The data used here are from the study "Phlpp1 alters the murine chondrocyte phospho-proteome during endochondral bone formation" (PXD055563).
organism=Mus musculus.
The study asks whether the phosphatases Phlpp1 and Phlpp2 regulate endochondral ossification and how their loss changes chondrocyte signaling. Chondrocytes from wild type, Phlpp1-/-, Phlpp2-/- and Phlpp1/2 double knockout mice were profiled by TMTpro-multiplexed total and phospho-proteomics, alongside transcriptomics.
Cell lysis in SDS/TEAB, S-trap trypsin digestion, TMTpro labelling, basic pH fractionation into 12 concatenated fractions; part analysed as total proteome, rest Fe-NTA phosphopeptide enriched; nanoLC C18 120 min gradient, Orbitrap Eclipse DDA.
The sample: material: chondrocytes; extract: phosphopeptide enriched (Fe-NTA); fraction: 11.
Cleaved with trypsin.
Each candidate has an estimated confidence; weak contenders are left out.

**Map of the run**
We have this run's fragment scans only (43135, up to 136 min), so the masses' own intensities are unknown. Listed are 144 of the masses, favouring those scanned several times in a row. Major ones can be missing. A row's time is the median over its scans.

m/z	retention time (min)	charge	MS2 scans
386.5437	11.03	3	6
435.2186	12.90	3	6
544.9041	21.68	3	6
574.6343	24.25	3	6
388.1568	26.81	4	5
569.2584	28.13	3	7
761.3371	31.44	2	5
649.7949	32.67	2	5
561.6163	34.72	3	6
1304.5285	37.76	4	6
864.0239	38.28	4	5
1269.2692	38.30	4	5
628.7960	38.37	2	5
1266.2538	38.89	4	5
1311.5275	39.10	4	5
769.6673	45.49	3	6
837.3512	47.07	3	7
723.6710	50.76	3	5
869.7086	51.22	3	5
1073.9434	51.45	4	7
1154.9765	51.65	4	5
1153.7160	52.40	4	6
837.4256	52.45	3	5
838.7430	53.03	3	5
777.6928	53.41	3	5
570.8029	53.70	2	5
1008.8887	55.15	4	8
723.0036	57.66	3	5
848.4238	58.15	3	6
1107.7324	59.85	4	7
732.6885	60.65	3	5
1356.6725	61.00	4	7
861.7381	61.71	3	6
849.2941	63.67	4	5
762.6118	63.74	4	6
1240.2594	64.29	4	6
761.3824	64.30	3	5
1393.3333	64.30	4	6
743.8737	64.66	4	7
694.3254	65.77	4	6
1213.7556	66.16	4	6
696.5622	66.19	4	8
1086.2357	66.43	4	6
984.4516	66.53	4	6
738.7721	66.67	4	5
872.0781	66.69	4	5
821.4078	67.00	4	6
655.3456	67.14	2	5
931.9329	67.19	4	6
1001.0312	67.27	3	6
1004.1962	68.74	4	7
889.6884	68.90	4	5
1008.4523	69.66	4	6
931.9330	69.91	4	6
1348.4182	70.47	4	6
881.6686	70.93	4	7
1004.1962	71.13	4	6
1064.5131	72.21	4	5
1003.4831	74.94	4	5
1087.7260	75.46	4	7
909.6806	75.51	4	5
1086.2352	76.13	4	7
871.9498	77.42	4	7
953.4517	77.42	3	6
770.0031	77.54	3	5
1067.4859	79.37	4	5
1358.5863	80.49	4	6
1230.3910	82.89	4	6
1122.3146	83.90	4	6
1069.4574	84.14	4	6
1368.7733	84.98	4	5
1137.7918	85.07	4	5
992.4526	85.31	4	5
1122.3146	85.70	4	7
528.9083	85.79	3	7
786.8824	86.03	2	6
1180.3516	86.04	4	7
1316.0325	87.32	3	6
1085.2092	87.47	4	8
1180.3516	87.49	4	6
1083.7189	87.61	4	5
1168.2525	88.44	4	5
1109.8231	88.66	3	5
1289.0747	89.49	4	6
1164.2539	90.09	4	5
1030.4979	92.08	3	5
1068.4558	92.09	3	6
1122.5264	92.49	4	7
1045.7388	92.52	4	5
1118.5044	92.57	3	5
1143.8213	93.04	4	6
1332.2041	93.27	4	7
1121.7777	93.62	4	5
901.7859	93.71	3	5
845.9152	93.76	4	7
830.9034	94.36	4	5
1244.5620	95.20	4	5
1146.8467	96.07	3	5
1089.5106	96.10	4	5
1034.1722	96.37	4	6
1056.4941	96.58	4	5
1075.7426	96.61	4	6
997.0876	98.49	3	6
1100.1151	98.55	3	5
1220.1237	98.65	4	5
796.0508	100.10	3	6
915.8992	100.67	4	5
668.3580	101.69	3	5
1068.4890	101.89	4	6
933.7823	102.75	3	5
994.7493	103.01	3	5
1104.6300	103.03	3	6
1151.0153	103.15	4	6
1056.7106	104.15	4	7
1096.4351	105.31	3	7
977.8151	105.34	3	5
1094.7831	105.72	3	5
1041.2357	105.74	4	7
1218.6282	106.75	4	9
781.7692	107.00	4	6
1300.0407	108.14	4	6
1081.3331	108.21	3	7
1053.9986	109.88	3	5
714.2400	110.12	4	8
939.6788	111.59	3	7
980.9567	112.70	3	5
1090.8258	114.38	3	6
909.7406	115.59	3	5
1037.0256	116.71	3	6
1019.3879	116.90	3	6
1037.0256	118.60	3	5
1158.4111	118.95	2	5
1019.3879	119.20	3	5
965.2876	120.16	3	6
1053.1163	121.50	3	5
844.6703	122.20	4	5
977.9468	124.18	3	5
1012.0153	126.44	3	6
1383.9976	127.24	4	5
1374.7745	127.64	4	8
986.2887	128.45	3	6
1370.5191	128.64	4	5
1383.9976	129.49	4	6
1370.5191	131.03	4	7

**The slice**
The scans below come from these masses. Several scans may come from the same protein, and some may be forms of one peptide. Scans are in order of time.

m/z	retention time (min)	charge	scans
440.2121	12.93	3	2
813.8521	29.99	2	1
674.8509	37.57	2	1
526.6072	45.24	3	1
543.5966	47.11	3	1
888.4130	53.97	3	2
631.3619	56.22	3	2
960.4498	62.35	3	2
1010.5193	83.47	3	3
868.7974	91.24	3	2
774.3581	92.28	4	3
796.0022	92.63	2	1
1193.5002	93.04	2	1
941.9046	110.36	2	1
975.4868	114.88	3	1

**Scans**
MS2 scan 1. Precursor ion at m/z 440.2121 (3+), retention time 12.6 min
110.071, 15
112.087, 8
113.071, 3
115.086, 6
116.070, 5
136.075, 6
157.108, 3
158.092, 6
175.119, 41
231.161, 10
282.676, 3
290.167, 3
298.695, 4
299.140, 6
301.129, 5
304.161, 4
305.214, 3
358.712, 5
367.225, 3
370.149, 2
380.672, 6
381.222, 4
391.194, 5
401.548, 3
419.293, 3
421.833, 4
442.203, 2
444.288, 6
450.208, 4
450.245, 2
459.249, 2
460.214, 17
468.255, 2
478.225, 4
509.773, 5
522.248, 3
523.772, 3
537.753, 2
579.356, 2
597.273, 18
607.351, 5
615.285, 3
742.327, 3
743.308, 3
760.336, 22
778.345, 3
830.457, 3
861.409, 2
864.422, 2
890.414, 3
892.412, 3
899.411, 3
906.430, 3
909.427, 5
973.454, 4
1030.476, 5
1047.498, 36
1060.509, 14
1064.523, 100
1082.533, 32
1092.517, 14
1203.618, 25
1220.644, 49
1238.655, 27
Matched peaks: y1 +R = 175.119 | y2 +E = 304.161 | y3 +S = 391.194 | b1^2 +(+304.21)-R = 231.161 | b3^2 +YH = 381.222 | y1-H2O = 157.108 | y1-NH3 = 158.092 | y4-H3PO4 = 460.214 | y5-H3PO4 = 597.273 | y5-H3PO4^2 = 299.140 | y6-H3PO4 = 760.336 | y6-H3PO4^2 = 380.672 | b2-NH3 = 607.351 | b4-H3PO4 = 830.457 | b5-H3PO4^2 = 459.249 | b6-H3PO4^2 = 523.772 | imm. H = 110.071 | imm. R-NH3 = 112.087 | imm. Y = 136.075 | cleaved tag = 305.214
Possible sequences:
  (+304.21)-RYHS(+79.97)SER	98%
Source protein: Secretory carrier-associated membrane protein (Gm45927, B2M0S2)

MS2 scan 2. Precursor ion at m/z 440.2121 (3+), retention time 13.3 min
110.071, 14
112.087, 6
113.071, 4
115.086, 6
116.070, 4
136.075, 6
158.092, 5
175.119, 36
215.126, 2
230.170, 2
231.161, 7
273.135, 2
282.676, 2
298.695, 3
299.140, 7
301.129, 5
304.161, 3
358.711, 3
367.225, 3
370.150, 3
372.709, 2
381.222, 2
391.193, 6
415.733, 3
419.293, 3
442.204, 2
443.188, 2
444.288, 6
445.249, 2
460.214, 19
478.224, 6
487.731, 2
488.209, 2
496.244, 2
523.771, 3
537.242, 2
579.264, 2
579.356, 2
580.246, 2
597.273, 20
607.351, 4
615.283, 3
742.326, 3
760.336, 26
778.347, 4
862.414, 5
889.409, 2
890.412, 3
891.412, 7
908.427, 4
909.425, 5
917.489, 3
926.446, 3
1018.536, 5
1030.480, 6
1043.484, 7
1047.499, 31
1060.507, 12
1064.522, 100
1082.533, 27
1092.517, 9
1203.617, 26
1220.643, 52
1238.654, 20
Same precursor as scan 1. Recurring here: that scan's b1^2, b3^2, y1, y2 and y3.
Matched peaks: y1 +R = 175.119 | y2 +E = 304.161 | y3 +S = 391.193 | b1^2 +(+304.21)-R = 231.161 | b3^2 +YH = 381.222 | y1-NH3 = 158.092 | y4-H3PO4 = 460.214 | y5-H3PO4 = 597.273 | y5-H3PO4^2 = 299.140 | y6-H3PO4 = 760.336 | b2-NH3 = 607.351 | b3-NH3^2 = 372.709 | b4-H3PO4^2 = 415.733 | b5-H3PO4 = 917.489 | b6-H3PO4^2 = 523.771 | imm. H = 110.071 | imm. R-NH3 = 112.087 | imm. Y = 136.075
Possible sequences:
  (+304.21)-RYHS(+79.97)SER	99%
Source protein: Secretory carrier-associated membrane protein (Gm45927, B2M0S2)

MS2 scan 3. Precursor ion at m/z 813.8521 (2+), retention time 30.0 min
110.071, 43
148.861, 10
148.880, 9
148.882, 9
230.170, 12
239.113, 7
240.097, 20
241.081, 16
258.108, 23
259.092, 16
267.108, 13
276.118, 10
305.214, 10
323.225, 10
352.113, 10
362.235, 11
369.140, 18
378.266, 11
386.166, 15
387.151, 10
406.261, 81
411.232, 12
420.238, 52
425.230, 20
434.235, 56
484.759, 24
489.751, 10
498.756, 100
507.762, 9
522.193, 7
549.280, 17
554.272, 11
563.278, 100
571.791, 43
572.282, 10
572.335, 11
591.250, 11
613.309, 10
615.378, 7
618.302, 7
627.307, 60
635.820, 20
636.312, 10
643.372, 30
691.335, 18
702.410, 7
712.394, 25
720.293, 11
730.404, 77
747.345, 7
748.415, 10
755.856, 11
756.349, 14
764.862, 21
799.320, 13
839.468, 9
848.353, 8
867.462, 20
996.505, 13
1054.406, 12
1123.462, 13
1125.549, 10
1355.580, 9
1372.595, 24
Matched peaks: y2 +QE = 276.118 | y6 = 799.320 | b1 +(+304.21)-T = 406.261 | y2-H2O = 258.108 | y2-NH3 = 259.092 | y3-H2O = 386.166 | y3-NH3 = 387.151 | y10-H3PO4 = 1123.462 | b3-H3PO4 = 572.335 | b4-H3PO4 = 643.372 | b5-H3PO4 = 730.404 | b6-H3PO4 = 867.462 | b6-H3PO4^2 = 434.235 | b7-H3PO4 = 996.505 | b7-H3PO4^2 = 498.756 | b8-H3PO4 = 1125.549 | b8-H3PO4^2 = 563.278 | b9-H3PO4^2 = 627.307 | b10-H3PO4^2 = 691.335 | a1 = 378.266 | parent-H3PO4^2 = 764.862 | int. HE-CO = 239.113 | int. HE = 267.108 | imm. H = 110.071 | cleaved tag = 305.214
Possible sequences:
  (+304.21)-TPS(+79.97)ASHEEQQE	75%
  (+304.21)-TPSAS(+79.97)HEEQQE	20%
These differ only in where the modification sits.
Source protein: Small glutamine-rich tetratricopeptide repeat-containing protein alpha (Sgta, Q8BJU0)

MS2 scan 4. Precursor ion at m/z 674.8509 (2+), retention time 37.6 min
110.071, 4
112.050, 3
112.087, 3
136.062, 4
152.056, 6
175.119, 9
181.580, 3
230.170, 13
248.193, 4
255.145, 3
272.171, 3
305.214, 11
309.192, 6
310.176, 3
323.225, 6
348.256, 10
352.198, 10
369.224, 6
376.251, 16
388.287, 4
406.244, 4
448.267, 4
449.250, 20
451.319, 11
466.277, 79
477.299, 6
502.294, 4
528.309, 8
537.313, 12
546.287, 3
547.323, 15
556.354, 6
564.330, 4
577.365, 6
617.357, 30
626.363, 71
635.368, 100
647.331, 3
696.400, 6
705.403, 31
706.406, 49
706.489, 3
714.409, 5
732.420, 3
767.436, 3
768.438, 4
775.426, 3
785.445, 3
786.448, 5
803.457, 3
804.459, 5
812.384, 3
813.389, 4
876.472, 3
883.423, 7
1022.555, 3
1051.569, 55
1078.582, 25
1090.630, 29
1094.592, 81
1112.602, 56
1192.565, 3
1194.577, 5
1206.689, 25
Matched peaks: y1 +R = 175.119 | y2 +P = 272.171 | y3 +P = 369.224 | y4 +P = 466.277 | y5 +A = 537.313 | y7 +PA = 705.403 | b1 +(+304.21)-A = 376.251 | b2 +T = 477.299 | b5 +S(+79.97)PA = 812.384 | b6 +A = 883.423 | y2-NH3 = 255.145 | y3-NH3 = 352.198 | y4-H2O = 448.267 | y4-NH3 = 449.250 | b5-H3PO4 = 714.409 | b6-H3PO4 = 785.445 | a1 = 348.256 | imm. R-NH3 = 112.087 | cleaved tag = 305.214
Possible sequences:
  (+304.21)-ATS(+79.97)PAAPPPR	99%
Source protein: Synemin (Synm, Q70IV5)

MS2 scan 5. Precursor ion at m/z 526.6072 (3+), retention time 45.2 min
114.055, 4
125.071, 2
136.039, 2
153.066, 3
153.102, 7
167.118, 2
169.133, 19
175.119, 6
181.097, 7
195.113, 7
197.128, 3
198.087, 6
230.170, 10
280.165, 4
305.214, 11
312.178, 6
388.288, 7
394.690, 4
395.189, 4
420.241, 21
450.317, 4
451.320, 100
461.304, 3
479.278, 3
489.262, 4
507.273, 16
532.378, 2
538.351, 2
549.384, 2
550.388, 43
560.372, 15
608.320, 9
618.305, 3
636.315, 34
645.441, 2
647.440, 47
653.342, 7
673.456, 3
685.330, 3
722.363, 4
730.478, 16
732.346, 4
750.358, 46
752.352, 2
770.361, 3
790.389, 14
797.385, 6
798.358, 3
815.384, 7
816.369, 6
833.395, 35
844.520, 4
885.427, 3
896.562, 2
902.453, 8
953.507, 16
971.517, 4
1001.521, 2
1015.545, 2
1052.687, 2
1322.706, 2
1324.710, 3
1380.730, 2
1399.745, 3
Matched peaks: y1 +K(+304.21) = 451.320 | y2 +V = 550.388 | y3 +P = 647.440 | b1 +(+304.21)-D = 420.241 | b2 +S = 507.273 | b3 +E = 636.315 | b4 +N = 750.358 | y2-H2O = 532.378 | y4-H3PO4 = 730.478 | y5-H3PO4 = 844.520 | b2-H2O = 489.262 | b3-H2O = 618.305 | b4-H2O = 732.346 | b5-H3PO4 = 833.395 | a2 = 479.278 | a3 = 608.320 | a4 = 722.363 | int. PV-CO = 169.133 | int. PV = 197.128 | cleaved tag = 305.214
Possible sequences:
  (+304.21)-DSENT(+79.97)PVK(+304.21)	99%
Source protein: SWI/SNF complex subunit SMARCC1 (Smarcc1, P97496)

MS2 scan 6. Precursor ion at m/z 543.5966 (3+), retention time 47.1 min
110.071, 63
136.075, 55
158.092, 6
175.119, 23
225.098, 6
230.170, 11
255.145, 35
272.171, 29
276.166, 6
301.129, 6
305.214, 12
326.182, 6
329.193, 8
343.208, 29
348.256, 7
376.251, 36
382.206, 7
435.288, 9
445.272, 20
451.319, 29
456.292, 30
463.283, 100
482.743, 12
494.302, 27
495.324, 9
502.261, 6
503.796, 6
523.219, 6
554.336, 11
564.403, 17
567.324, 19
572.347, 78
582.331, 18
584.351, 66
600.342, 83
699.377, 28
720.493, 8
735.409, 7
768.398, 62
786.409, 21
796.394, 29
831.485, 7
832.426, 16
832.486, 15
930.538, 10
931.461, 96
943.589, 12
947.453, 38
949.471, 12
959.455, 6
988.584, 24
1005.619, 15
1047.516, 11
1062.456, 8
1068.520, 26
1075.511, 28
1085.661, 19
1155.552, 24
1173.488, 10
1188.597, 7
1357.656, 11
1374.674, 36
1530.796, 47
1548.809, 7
Matched peaks: y1 +R = 175.119 | y2 +P = 272.171 | y3 +A = 343.208 | y4 +L = 456.292 | y5 +Q = 584.351 | y6 +D = 699.377 | b1 +(+304.21)-A = 376.251 | b2 +S = 463.283 | b3 +H = 600.342 | b4^2 +Y = 382.206 | b6^2 +S(+79.97)D = 523.219 | b7 +Q = 1173.488 | y1-NH3 = 158.092 | y2-NH3 = 255.145 | y3-NH3 = 326.182 | y5-NH3 = 567.324 | y7-H3PO4 = 768.398 | y8-H3PO4 = 931.461 | y9-H3PO4 = 1068.520 | y10-H3PO4 = 1155.552 | b2-H2O = 445.272 | b3-H2O = 582.331 | b5-H3PO4 = 832.426 | b6-H3PO4 = 947.453 | b7-H3PO4 = 1075.511 | b8-H3PO4 = 1188.597 | a1 = 348.256 | a2 = 435.288 | a3 = 572.347 | int. SH = 225.098 | int. HY = 301.129 | imm. H = 110.071 | imm. Y = 136.075 | cleaved tag = 305.214
Possible sequences:
  (+304.21)-ASHYS(+79.97)DQLAPR	99%
Source protein: Protein transport protein Sec16A (Sec16a, E9QAT4)

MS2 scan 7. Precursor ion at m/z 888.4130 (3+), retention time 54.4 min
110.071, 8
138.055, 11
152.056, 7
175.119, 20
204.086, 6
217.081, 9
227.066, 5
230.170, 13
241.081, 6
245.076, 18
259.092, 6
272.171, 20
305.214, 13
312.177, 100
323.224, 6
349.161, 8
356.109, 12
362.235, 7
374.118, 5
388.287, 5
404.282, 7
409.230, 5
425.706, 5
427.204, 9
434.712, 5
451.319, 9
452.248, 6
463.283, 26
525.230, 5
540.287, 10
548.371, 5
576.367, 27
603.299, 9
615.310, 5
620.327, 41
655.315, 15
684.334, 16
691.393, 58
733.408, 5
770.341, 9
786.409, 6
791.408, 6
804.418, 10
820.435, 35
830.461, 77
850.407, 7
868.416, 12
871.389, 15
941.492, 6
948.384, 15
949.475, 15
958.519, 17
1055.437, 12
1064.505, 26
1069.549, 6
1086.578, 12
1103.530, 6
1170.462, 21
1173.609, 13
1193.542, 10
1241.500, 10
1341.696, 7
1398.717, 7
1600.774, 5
Matched peaks: y1 +R = 175.119 | y2 +P = 272.171 | y3 +H = 409.230 | y5 +PN = 620.327 | y6 +L = 733.408 | y7 +P = 830.461 | y8 +Q = 958.519 | y9 +Q = 1086.578 | y10 +S = 1173.609 | y12 +PA = 1341.696 | y13 +G = 1398.717 | y15 +SD = 1600.774 | b1 +(+304.21)-M(+15.99) = 452.248 | b2 +Y = 615.310 | y5-NH3 = 603.299 | y8-NH3 = 941.492 | y9-NH3 = 1069.549 | b3-H3PO4 = 684.334 | b5-H3PO4 = 868.416 | b5-H2O = 948.384 | int. PNH = 349.161 | int. PSDGPA = 525.230 | imm. H = 110.071 | cleaved tag = 305.214
Possible sequences:
  (+304.21)-M(+15.99)YS(+79.97)PSPSDGPASQQPLPNHPR	98%
Source protein: Protein transport protein Sec16A (Sec16a, E9QAT4)

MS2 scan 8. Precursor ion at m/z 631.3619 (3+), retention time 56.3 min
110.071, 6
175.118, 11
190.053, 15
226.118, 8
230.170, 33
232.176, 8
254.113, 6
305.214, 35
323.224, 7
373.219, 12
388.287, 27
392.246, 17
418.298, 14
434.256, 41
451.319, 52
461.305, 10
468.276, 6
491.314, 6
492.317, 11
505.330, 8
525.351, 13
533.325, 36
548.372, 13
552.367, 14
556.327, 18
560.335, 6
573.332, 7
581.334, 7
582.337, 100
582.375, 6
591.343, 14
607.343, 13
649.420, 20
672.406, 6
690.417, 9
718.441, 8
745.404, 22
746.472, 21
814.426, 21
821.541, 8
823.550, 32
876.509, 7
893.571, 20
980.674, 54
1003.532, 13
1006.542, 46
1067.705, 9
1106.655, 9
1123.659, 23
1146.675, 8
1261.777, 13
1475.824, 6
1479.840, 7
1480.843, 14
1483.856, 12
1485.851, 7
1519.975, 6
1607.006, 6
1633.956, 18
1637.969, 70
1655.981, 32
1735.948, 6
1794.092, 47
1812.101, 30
Matched peaks: y1 +K(+304.21) = 451.319 | y3 +PK(+304.21) = 980.674 | b1 +(+304.21)-E = 434.256 | b2 +V = 533.325 | b4 +PD = 745.404 | y4-H3PO4^2 = 525.351 | y6-H3PO4 = 1261.777 | b5-H3PO4 = 814.426 | a2 = 505.330 | cleaved tag = 305.214
Possible sequences:
  (+304.21)-EVPDS(+79.97)PK(+304.21)K(+304.21)	99%
Source protein: Abasic site processing protein HMCES (Hmces, Q8R1M0)

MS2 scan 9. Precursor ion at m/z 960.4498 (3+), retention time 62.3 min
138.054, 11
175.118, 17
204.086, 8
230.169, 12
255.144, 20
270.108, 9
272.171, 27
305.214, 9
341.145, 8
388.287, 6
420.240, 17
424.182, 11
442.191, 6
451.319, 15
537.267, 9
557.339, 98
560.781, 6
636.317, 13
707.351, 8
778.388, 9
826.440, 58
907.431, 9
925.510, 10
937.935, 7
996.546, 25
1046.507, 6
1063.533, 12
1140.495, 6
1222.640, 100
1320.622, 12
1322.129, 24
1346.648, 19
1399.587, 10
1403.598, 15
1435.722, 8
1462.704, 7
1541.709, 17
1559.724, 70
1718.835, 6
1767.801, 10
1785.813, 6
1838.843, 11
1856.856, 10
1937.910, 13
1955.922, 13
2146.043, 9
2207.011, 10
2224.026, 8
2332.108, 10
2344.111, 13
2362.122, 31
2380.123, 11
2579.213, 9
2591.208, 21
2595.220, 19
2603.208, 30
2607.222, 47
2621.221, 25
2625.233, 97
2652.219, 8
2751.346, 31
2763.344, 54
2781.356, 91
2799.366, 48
Matched peaks: y1 +R = 175.118 | y2 +P = 272.171 | y5 +ATI = 557.339 | y8 +PGD = 826.440 | y9 +V = 925.510 | y10 +A = 996.546 | y12 +PE = 1222.640 | b1 +(+304.21)-D = 420.240 | b3 +SE = 636.317 | b4 +A = 707.351 | b5 +A = 778.388 | b6 +E = 907.431 | b7 +R = 1063.533 | b8^2 +G = 560.781 | b10 +PE = 1346.648 | y2-NH3 = 255.144 | y15-H3PO4 = 1435.722 | y18-H3PO4 = 1718.835 | y22-H3PO4 = 2146.043 | y24-H3PO4 = 2362.122 | b7-NH3 = 1046.507 | b13-H3PO4 = 1559.724 | b15-H3PO4 = 1785.813 | b16-H3PO4 = 1856.856 | b17-H3PO4 = 1955.922 | b24-H3PO4 = 2607.222 | int. PGD = 270.108 | int. GPEG = 341.145 | int. PGDAT = 442.191 | cleaved tag = 305.214
Possible sequences:
  (+304.21)-DSEAAERGPEGSS(+79.97)PEAVPGDATIPR	85%
  (+304.21)-DSEAAERGPEGS(+79.97)SPEAVPGDATIPR	10%
These differ only in where the modification sits.
Source protein: Polyamine-modulated factor 1 (Pmf1, Q9CPV5)

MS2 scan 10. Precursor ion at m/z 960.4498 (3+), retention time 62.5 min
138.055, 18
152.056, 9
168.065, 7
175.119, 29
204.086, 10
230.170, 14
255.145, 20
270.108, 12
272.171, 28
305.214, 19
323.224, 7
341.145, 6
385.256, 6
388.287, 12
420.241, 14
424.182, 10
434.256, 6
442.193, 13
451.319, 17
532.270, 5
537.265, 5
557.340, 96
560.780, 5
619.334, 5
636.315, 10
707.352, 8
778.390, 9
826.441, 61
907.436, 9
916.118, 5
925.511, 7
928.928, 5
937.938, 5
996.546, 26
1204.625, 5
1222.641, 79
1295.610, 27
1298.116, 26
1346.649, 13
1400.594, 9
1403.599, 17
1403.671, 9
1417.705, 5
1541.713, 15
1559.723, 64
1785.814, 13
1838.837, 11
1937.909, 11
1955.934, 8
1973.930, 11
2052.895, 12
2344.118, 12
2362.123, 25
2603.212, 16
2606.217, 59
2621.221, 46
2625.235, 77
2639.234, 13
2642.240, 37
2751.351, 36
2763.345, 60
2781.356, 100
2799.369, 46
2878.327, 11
The same precursor as scan 9 and at about the same time. Shared peaks include that scan's b10, y1, y2, y5, y8, y9, y10 and y12.
Matched peaks: y1 +R = 175.119 | y2 +P = 272.171 | y3 +I = 385.256 | y5 +AT = 557.340 | y8 +PGD = 826.441 | y9 +V = 925.511 | y10 +A = 996.546 | y12 +PE = 1222.641 | b1 +(+304.21)-D = 420.241 | b3 +SE = 636.315 | b4 +A = 707.352 | b5 +A = 778.390 | b6 +E = 907.436 | b7^2 +R = 532.270 | b8^2 +G = 560.780 | b10 +PE = 1346.649 | b11 +G = 1403.671 | y2-NH3 = 255.145 | y12-H2O = 1204.625 | y24-H3PO4 = 2362.123 | b13-H3PO4 = 1559.723 | b15-H3PO4 = 1785.814 | b16-H3PO4^2 = 928.928 | b17-H3PO4 = 1955.934 | int. PGD = 270.108 | int. GPEG = 341.145 | int. PGDAT = 442.193 | cleaved tag = 305.214
Possible sequences:
  (+304.21)-DSEAAERGPEGSS(+79.97)PEAVPGDATIPR	90%
  (+304.21)-DSEAAERGPEGS(+79.97)SPEAVPGDATIPR	10%
These differ only in where the modification sits.
Source protein: Polyamine-modulated factor 1 (Pmf1, Q9CPV5)

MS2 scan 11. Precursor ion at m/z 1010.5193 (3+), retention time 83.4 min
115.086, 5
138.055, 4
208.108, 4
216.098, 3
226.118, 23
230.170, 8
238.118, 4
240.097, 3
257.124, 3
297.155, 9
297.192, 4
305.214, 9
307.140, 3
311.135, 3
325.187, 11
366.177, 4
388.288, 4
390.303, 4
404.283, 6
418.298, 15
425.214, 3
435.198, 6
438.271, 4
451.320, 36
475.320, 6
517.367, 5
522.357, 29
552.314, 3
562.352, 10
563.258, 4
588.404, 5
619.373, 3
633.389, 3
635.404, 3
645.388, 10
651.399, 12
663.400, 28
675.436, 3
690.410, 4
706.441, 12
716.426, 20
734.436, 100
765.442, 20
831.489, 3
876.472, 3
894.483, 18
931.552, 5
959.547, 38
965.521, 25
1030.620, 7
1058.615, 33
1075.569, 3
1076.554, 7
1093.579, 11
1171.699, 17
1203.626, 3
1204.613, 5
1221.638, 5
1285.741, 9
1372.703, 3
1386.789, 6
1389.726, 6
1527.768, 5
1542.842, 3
Matched peaks: y1 +K(+304.21) = 451.320 | y2 +A = 522.357 | y3 +E = 651.399 | y4 +N = 765.442 | y5 +E = 894.483 | y6 +A = 965.521 | y7 +Q = 1093.579 | y8 +Q = 1221.638 | y10 +PA = 1389.726 | b1 +(+304.21)-L = 418.298 | b2 +G = 475.320 | b3 +S = 562.352 | b4 +T = 663.400 | b5 +A = 734.436 | b6 +P = 831.489 | b7 +Q = 959.547 | b8 +V = 1058.615 | b9 +L = 1171.699 | b10 +N = 1285.741 | b11 +T = 1386.789 | y3-H2O = 633.389 | y5-H2O = 876.472 | y7-H2O = 1075.569 | y7-NH3 = 1076.554 | y8-H2O = 1203.626 | y8-NH3 = 1204.613 | y10-NH3 = 1372.703 | b4-H2O = 645.388 | b5-H2O = 716.426 | b13-H3PO4 = 1542.842 | a1 = 390.303 | a4 = 635.404 | a5 = 706.441 | a7 = 931.552 | a8 = 1030.620 | int. NT = 216.098 | int. PQ = 226.118 | int. QQ = 257.124 | int. APQ = 297.155 | int. PQV = 325.187 | int. PAQQ = 425.214 | int. PQVL = 438.271 | int. PQVLN = 552.314 | cleaved tag = 305.214
Possible sequences:
  (+304.21)-LGSTAPQVLNTSS(+79.97)PAQQAENEAK(+304.21)	80%
  (+304.21)-LGSTAPQVLNTS(+79.97)SPAQQAENEAK(+304.21)	20%
These differ only in where the modification sits.
Source protein: NSFL1 cofactor p47 (Nsfl1c, Q9CZ44)

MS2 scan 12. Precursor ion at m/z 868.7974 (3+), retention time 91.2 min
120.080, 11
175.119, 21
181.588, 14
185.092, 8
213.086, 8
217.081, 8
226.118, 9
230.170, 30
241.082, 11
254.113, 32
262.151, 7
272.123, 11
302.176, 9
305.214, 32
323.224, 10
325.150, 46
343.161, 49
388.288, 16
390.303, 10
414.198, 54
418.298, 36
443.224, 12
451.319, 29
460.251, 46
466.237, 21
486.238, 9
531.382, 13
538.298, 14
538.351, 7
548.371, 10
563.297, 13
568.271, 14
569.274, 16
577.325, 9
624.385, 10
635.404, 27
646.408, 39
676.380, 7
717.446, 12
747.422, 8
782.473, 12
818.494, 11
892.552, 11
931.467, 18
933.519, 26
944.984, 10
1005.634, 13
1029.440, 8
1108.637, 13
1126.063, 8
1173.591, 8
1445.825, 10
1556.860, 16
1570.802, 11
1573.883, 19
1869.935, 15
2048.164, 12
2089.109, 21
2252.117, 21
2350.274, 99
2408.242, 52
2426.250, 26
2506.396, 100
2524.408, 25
Matched peaks: y1 +R = 175.119 | y2 +S = 262.151 | y4 +PT = 460.251 | y5 +K(+304.21) = 892.552 | y6 +L = 1005.634 | y8^2 +LE = 624.385 | b1 +(+304.21)-I = 418.298 | b2 +L = 531.382 | b3 +D = 646.408 | b4 +A = 717.446 | b5 +T = 818.494 | b6 +D = 933.519 | y4-NH3 = 443.224 | y10-H3PO4 = 1445.825 | y11-H3PO4 = 1573.883 | y13-H2O = 1869.935 | y16-H3PO4 = 2089.109 | b8-NH3 = 1173.591 | a1 = 390.303 | cleaved tag = 305.214
Possible sequences:
  (+304.21)-ILDATDQES(+79.97)LELK(+304.21)PTSR	99%
Source protein: Dyslexia-associated protein KIAA0319-like protein (Kiaa0319l, Q8K135)

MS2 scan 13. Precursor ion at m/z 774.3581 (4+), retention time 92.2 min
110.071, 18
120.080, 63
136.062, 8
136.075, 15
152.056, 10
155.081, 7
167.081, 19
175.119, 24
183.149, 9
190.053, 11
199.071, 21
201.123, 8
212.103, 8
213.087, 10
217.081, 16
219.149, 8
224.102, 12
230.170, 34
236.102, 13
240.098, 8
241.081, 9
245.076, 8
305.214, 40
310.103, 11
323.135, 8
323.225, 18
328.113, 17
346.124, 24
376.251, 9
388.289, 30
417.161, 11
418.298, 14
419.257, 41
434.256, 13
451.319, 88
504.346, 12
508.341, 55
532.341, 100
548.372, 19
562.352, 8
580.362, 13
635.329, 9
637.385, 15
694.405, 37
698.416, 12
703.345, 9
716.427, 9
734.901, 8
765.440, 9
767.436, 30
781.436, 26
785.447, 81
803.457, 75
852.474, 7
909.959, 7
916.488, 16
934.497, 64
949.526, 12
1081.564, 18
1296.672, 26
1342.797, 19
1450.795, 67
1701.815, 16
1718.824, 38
Matched peaks: y1 +K(+304.21) = 451.319 | y2 +G = 508.341 | y3 +E = 637.385 | y4 +G = 694.405 | y5 +S = 781.436 | y6 +A = 852.474 | y7 +P = 949.526 | b1 +(+304.21)-N = 419.257 | b2 +L = 532.341 | b4 +PS = 716.427 | b5 +S = 803.457 | b6 +M = 934.497 | b7 +F = 1081.564 | b4-H2O = 698.416 | b5-H2O = 785.447 | b6-H2O = 916.488 | a2 = 504.346 | imm. F = 120.080 | cleaved tag = 305.214
Possible sequences:
  (+304.21)-NLPSSMFVS(+79.97)SDDASRS(+79.97)PASGEGK(+304.21)	25%
  (+304.21)-NLPSSMFVSS(+79.97)DDASRS(+79.97)PASGEGK(+304.21)	25%
  (+304.21)-NLPSSMFVSSDDAS(+79.97)RS(+79.97)PASGEGK(+304.21)	20%
  (+304.21)-NLPSSMFVS(+79.97)S(+79.97)DDASRSPASGEGK(+304.21)	10%
These differ only in where the modification sits.
Source protein: Lariat debranching enzyme (Dbr1, Q923B1)

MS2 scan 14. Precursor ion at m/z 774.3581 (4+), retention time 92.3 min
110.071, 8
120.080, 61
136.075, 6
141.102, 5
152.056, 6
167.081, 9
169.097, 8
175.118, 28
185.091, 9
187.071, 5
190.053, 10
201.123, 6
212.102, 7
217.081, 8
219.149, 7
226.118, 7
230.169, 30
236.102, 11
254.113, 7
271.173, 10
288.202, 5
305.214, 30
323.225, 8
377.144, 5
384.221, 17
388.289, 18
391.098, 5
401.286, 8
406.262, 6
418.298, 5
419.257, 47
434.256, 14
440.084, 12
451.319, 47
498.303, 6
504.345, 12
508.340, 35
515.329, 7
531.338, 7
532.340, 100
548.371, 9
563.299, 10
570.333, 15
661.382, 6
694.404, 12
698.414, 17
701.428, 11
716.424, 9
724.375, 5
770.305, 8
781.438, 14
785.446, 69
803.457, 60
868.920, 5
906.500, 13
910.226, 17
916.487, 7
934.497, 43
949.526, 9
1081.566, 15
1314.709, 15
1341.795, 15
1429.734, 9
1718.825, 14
Matched peaks: y1 +K(+304.21) = 451.319 | y2 +G = 508.340 | y4 +GE = 694.404 | y5 +S = 781.438 | y7 +PA = 949.526 | b1 +(+304.21)-N = 419.257 | b2 +L = 532.340 | b4 +PS = 716.424 | b5 +S = 803.457 | b6 +M = 934.497 | b7 +F = 1081.566 | y12-H3PO4^2 = 724.375 | b4-H2O = 698.414 | b5-H2O = 785.446 | b6-H2O = 916.487 | a2 = 504.345 | a6 = 906.500 | int. PA-CO = 141.102 | int. PS-H2O = 167.081 | int. PA = 169.097 | int. PS = 185.091 | int. DA = 187.071 | imm. F = 120.080 | cleaved tag = 305.214
Possible sequences:
  (+304.21)-NLPSSMFVSS(+79.97)DDASRS(+79.97)PASGEGK(+304.21)	35%
  (+304.21)-NLPSSMFVS(+79.97)SDDASRS(+79.97)PASGEGK(+304.21)	35%
  (+304.21)-NLPSSMFVSS(+79.97)DDAS(+79.97)RSPASGEGK(+304.21)	10%
  (+304.21)-NLPSSMFVS(+79.97)SDDAS(+79.97)RSPASGEGK(+304.21)	10%
These differ only in where the modification sits.
Source protein: Lariat debranching enzyme (Dbr1, Q923B1)

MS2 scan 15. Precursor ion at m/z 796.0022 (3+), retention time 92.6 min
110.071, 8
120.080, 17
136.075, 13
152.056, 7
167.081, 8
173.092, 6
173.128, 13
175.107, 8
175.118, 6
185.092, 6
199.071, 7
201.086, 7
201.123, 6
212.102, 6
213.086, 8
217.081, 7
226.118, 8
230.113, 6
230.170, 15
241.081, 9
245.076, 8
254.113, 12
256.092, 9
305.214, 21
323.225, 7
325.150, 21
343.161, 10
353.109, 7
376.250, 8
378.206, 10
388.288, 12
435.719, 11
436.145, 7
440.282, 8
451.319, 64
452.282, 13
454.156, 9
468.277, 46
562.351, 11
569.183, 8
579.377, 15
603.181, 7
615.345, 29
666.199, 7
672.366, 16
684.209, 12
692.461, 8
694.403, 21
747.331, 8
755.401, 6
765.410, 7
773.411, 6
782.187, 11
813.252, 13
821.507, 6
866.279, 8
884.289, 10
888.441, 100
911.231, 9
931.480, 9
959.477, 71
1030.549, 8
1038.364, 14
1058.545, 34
Matched peaks: y2 +VG = 175.107 | b1 +(+304.21)-Y = 468.277 | b2 +F = 615.345 | b3 +G = 672.366 | b4 +T = 773.411 | b5 +D = 888.441 | b6 +A = 959.477 | b7 +V = 1058.545 | b4-H2O = 755.401 | a1 = 440.282 | a6 = 931.480 | a7 = 1030.549 | imm. F = 120.080 | imm. Y = 136.075 | cleaved tag = 305.214
Possible sequences:
  (+304.21)-YFGTDAVPDGS(+79.97)DDDEAATVG	65%
  (+304.21)-YFGTDAVPDGSDDDEAAT(+79.97)VG	25%
These differ only in where the modification sits.
Source protein: Uridine-cytidine kinase-like 1 (Uckl1, Q91YL3)

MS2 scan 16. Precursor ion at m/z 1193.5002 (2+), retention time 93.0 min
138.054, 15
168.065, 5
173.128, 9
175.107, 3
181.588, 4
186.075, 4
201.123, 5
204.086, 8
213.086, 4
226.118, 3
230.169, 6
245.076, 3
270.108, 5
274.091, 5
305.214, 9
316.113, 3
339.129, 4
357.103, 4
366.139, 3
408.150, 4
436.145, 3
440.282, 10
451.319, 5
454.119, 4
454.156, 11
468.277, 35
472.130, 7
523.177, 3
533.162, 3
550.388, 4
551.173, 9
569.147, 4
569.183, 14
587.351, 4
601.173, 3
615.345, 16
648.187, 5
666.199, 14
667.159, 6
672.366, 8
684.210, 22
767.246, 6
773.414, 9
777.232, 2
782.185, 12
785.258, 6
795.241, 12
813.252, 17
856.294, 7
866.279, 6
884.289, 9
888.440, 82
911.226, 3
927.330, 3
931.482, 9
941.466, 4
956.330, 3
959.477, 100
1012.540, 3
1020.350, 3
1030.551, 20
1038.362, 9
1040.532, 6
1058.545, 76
Matched peaks: y2 +VG = 175.107 | b1 +(+304.21)-Y = 468.277 | b2 +F = 615.345 | b3 +G = 672.366 | b4 +T = 773.414 | b5 +D = 888.440 | b6 +A = 959.477 | b7 +V = 1058.545 | b6-H2O = 941.466 | b7-H2O = 1040.532 | a1 = 440.282 | a2 = 587.351 | a6 = 931.482 | a7 = 1030.551 | int. TV-CO = 173.128 | int. TV = 201.123 | int. PD = 213.086 | int. DE = 245.076 | int. PDG = 270.108 | int. DEA = 316.113 | int. PDGS(+79.97)DD = 667.159 | cleaved tag = 305.214
Possible sequences:
  (+304.21)-YFGTDAVPDGS(+79.97)DDDEAATVG	70%
  (+304.21)-YFGTDAVPDGSDDDEAAT(+79.97)VG	15%
These differ only in where the modification sits.
Source protein: Uridine-cytidine kinase-like 1 (Uckl1, Q91YL3)

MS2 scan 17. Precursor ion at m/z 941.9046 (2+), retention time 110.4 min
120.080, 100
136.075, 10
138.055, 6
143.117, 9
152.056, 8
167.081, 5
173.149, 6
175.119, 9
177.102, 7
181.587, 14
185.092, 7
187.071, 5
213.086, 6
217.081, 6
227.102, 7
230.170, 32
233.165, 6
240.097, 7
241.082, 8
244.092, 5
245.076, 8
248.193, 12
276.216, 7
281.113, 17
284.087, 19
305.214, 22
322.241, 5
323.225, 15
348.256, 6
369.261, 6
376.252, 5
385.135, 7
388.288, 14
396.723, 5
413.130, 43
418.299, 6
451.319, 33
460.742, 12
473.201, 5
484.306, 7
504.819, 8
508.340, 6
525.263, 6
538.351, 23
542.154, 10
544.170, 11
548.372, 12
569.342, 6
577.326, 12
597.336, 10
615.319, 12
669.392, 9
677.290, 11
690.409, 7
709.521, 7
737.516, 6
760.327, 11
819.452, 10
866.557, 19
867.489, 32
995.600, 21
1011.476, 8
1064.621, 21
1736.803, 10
Matched peaks: nothing assigned
Possible sequences: no reliable match

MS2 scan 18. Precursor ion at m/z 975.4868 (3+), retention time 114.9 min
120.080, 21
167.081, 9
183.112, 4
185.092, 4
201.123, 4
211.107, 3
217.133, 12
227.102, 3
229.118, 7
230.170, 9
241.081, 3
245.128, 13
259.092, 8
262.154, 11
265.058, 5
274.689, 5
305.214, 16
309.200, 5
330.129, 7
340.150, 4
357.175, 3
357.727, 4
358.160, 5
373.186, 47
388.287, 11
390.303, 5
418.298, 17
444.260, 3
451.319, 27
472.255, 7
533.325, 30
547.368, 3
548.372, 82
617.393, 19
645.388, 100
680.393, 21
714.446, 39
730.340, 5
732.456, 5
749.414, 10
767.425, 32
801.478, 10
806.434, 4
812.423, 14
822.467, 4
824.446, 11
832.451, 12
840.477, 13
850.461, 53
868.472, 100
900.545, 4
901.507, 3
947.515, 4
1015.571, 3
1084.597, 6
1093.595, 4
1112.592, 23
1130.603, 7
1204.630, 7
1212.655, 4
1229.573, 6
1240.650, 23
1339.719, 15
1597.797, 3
Matched peaks: y1 +K(+304.21) = 451.319 | y2 +P = 548.372 | y2^2 = 274.689 | y4 +PS(+79.97) = 812.423 | b1 +(+304.21)-I = 418.298 | b2 +D = 533.325 | b3 +F = 680.393 | b4 +S = 767.425 | b5 +T = 868.472 | b7 +PF = 1112.592 | b8 +Q = 1240.650 | b9 +V = 1339.719 | b11 +EE = 1597.797 | y3-H3PO4 = 617.393 | y3-H3PO4^2 = 309.200 | y4-H3PO4 = 714.446 | y4-H3PO4^2 = 357.727 | y5-H3PO4 = 801.478 | y6-H3PO4 = 900.545 | y7-H3PO4 = 1015.571 | y8-H3PO4 = 1130.603 | b4-H2O = 749.414 | b5-H2O = 850.461 | b6-H2O = 947.515 | a1 = 390.303 | a5 = 840.477 | a7 = 1084.597 | a8 = 1212.655 | int. SP-H2O = 167.081 | int. SP = 185.092 | int. VE-CO = 201.123 | int. VE-H2O = 211.107 | int. PF-CO = 217.133 | int. VE = 229.118 | int. EE-H2O = 241.081 | int. PF = 245.128 | int. EE = 259.092 | int. PS(+79.97) = 265.058 | int. VDD = 330.129 | int. VEE-H2O = 340.150 | int. QVE = 357.175 | int. VEE = 358.160 | int. PFQ = 373.186 | int. PFQV = 472.255 | int. PFQVEE = 730.340 | imm. F = 120.080 | cleaved tag = 305.214
Possible sequences:
  (+304.21)-IDFSTPFQVEEVDDVSPS(+79.97)PK(+304.21)	99%
Source protein: Synemin (Synm, Q70IV5)

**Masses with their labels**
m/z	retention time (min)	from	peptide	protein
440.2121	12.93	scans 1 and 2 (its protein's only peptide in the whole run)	(+304.21)-RYHS(+79.97)SER	Secretory carrier-associated membrane protein (B2M0S2) (rests on one peptide)
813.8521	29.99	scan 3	(+304.21)-TPS(+79.97)ASHEEQQE (site uncertain)	Sgta
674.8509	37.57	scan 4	(+304.21)-ATS(+79.97)PAAPPPR	Synm
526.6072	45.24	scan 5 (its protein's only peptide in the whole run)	(+304.21)-DSENT(+79.97)PVK(+304.21)	Smarcc1 (rests on one peptide)
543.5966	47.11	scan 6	(+304.21)-ASHYS(+79.97)DQLAPR	Sec16a
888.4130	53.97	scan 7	(+304.21)-M(+15.99)YS(+79.97)PSPSDGPASQQPLPNHPR	Sec16a
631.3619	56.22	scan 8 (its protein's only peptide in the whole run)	(+304.21)-EVPDS(+79.97)PK(+304.21)K(+304.21)	Hmces (rests on one peptide)
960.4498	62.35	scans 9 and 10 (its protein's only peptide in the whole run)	(+304.21)-DSEAAERGPEGSS(+79.97)PEAVPGDATIPR (site uncertain)	Pmf1 (rests on one peptide)
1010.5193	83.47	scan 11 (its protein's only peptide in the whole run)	(+304.21)-LGSTAPQVLNTSS(+79.97)PAQQAENEAK(+304.21) (site uncertain)	Nsfl1c (rests on one peptide)
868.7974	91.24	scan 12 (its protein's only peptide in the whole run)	(+304.21)-ILDATDQES(+79.97)LELK(+304.21)PTSR	Kiaa0319l (rests on one peptide)
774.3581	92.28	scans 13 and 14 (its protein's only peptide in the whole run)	(+304.21)-NLPSSMFVSS(+79.97)DDASRS(+79.97)PASGEGK(+304.21) (site uncertain)	Dbr1 (rests on one peptide)
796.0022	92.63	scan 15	(+304.21)-YFGTDAVPDGS(+79.97)DDDEAATVG (site uncertain)	Uckl1
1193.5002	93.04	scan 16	(+304.21)-YFGTDAVPDGS(+79.97)DDDEAATVG (site uncertain)	Uckl1
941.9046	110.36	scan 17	unlabelled	-
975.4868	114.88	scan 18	(+304.21)-IDFSTPFQVEEVDDVSPS(+79.97)PK(+304.21)	Synm

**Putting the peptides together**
- Scans 4 and 18: 2 peptides of Synemin (Synm, Q70IV5). These scans cover residues 170-179 and 763-782 of its 1561 residues.
- Scans 6 and 7: 2 peptides of Protein transport protein Sec16A (Sec16a, E9QAT4). These scans cover residues 1026-1046 and 1241-1251 of its 2357 residues.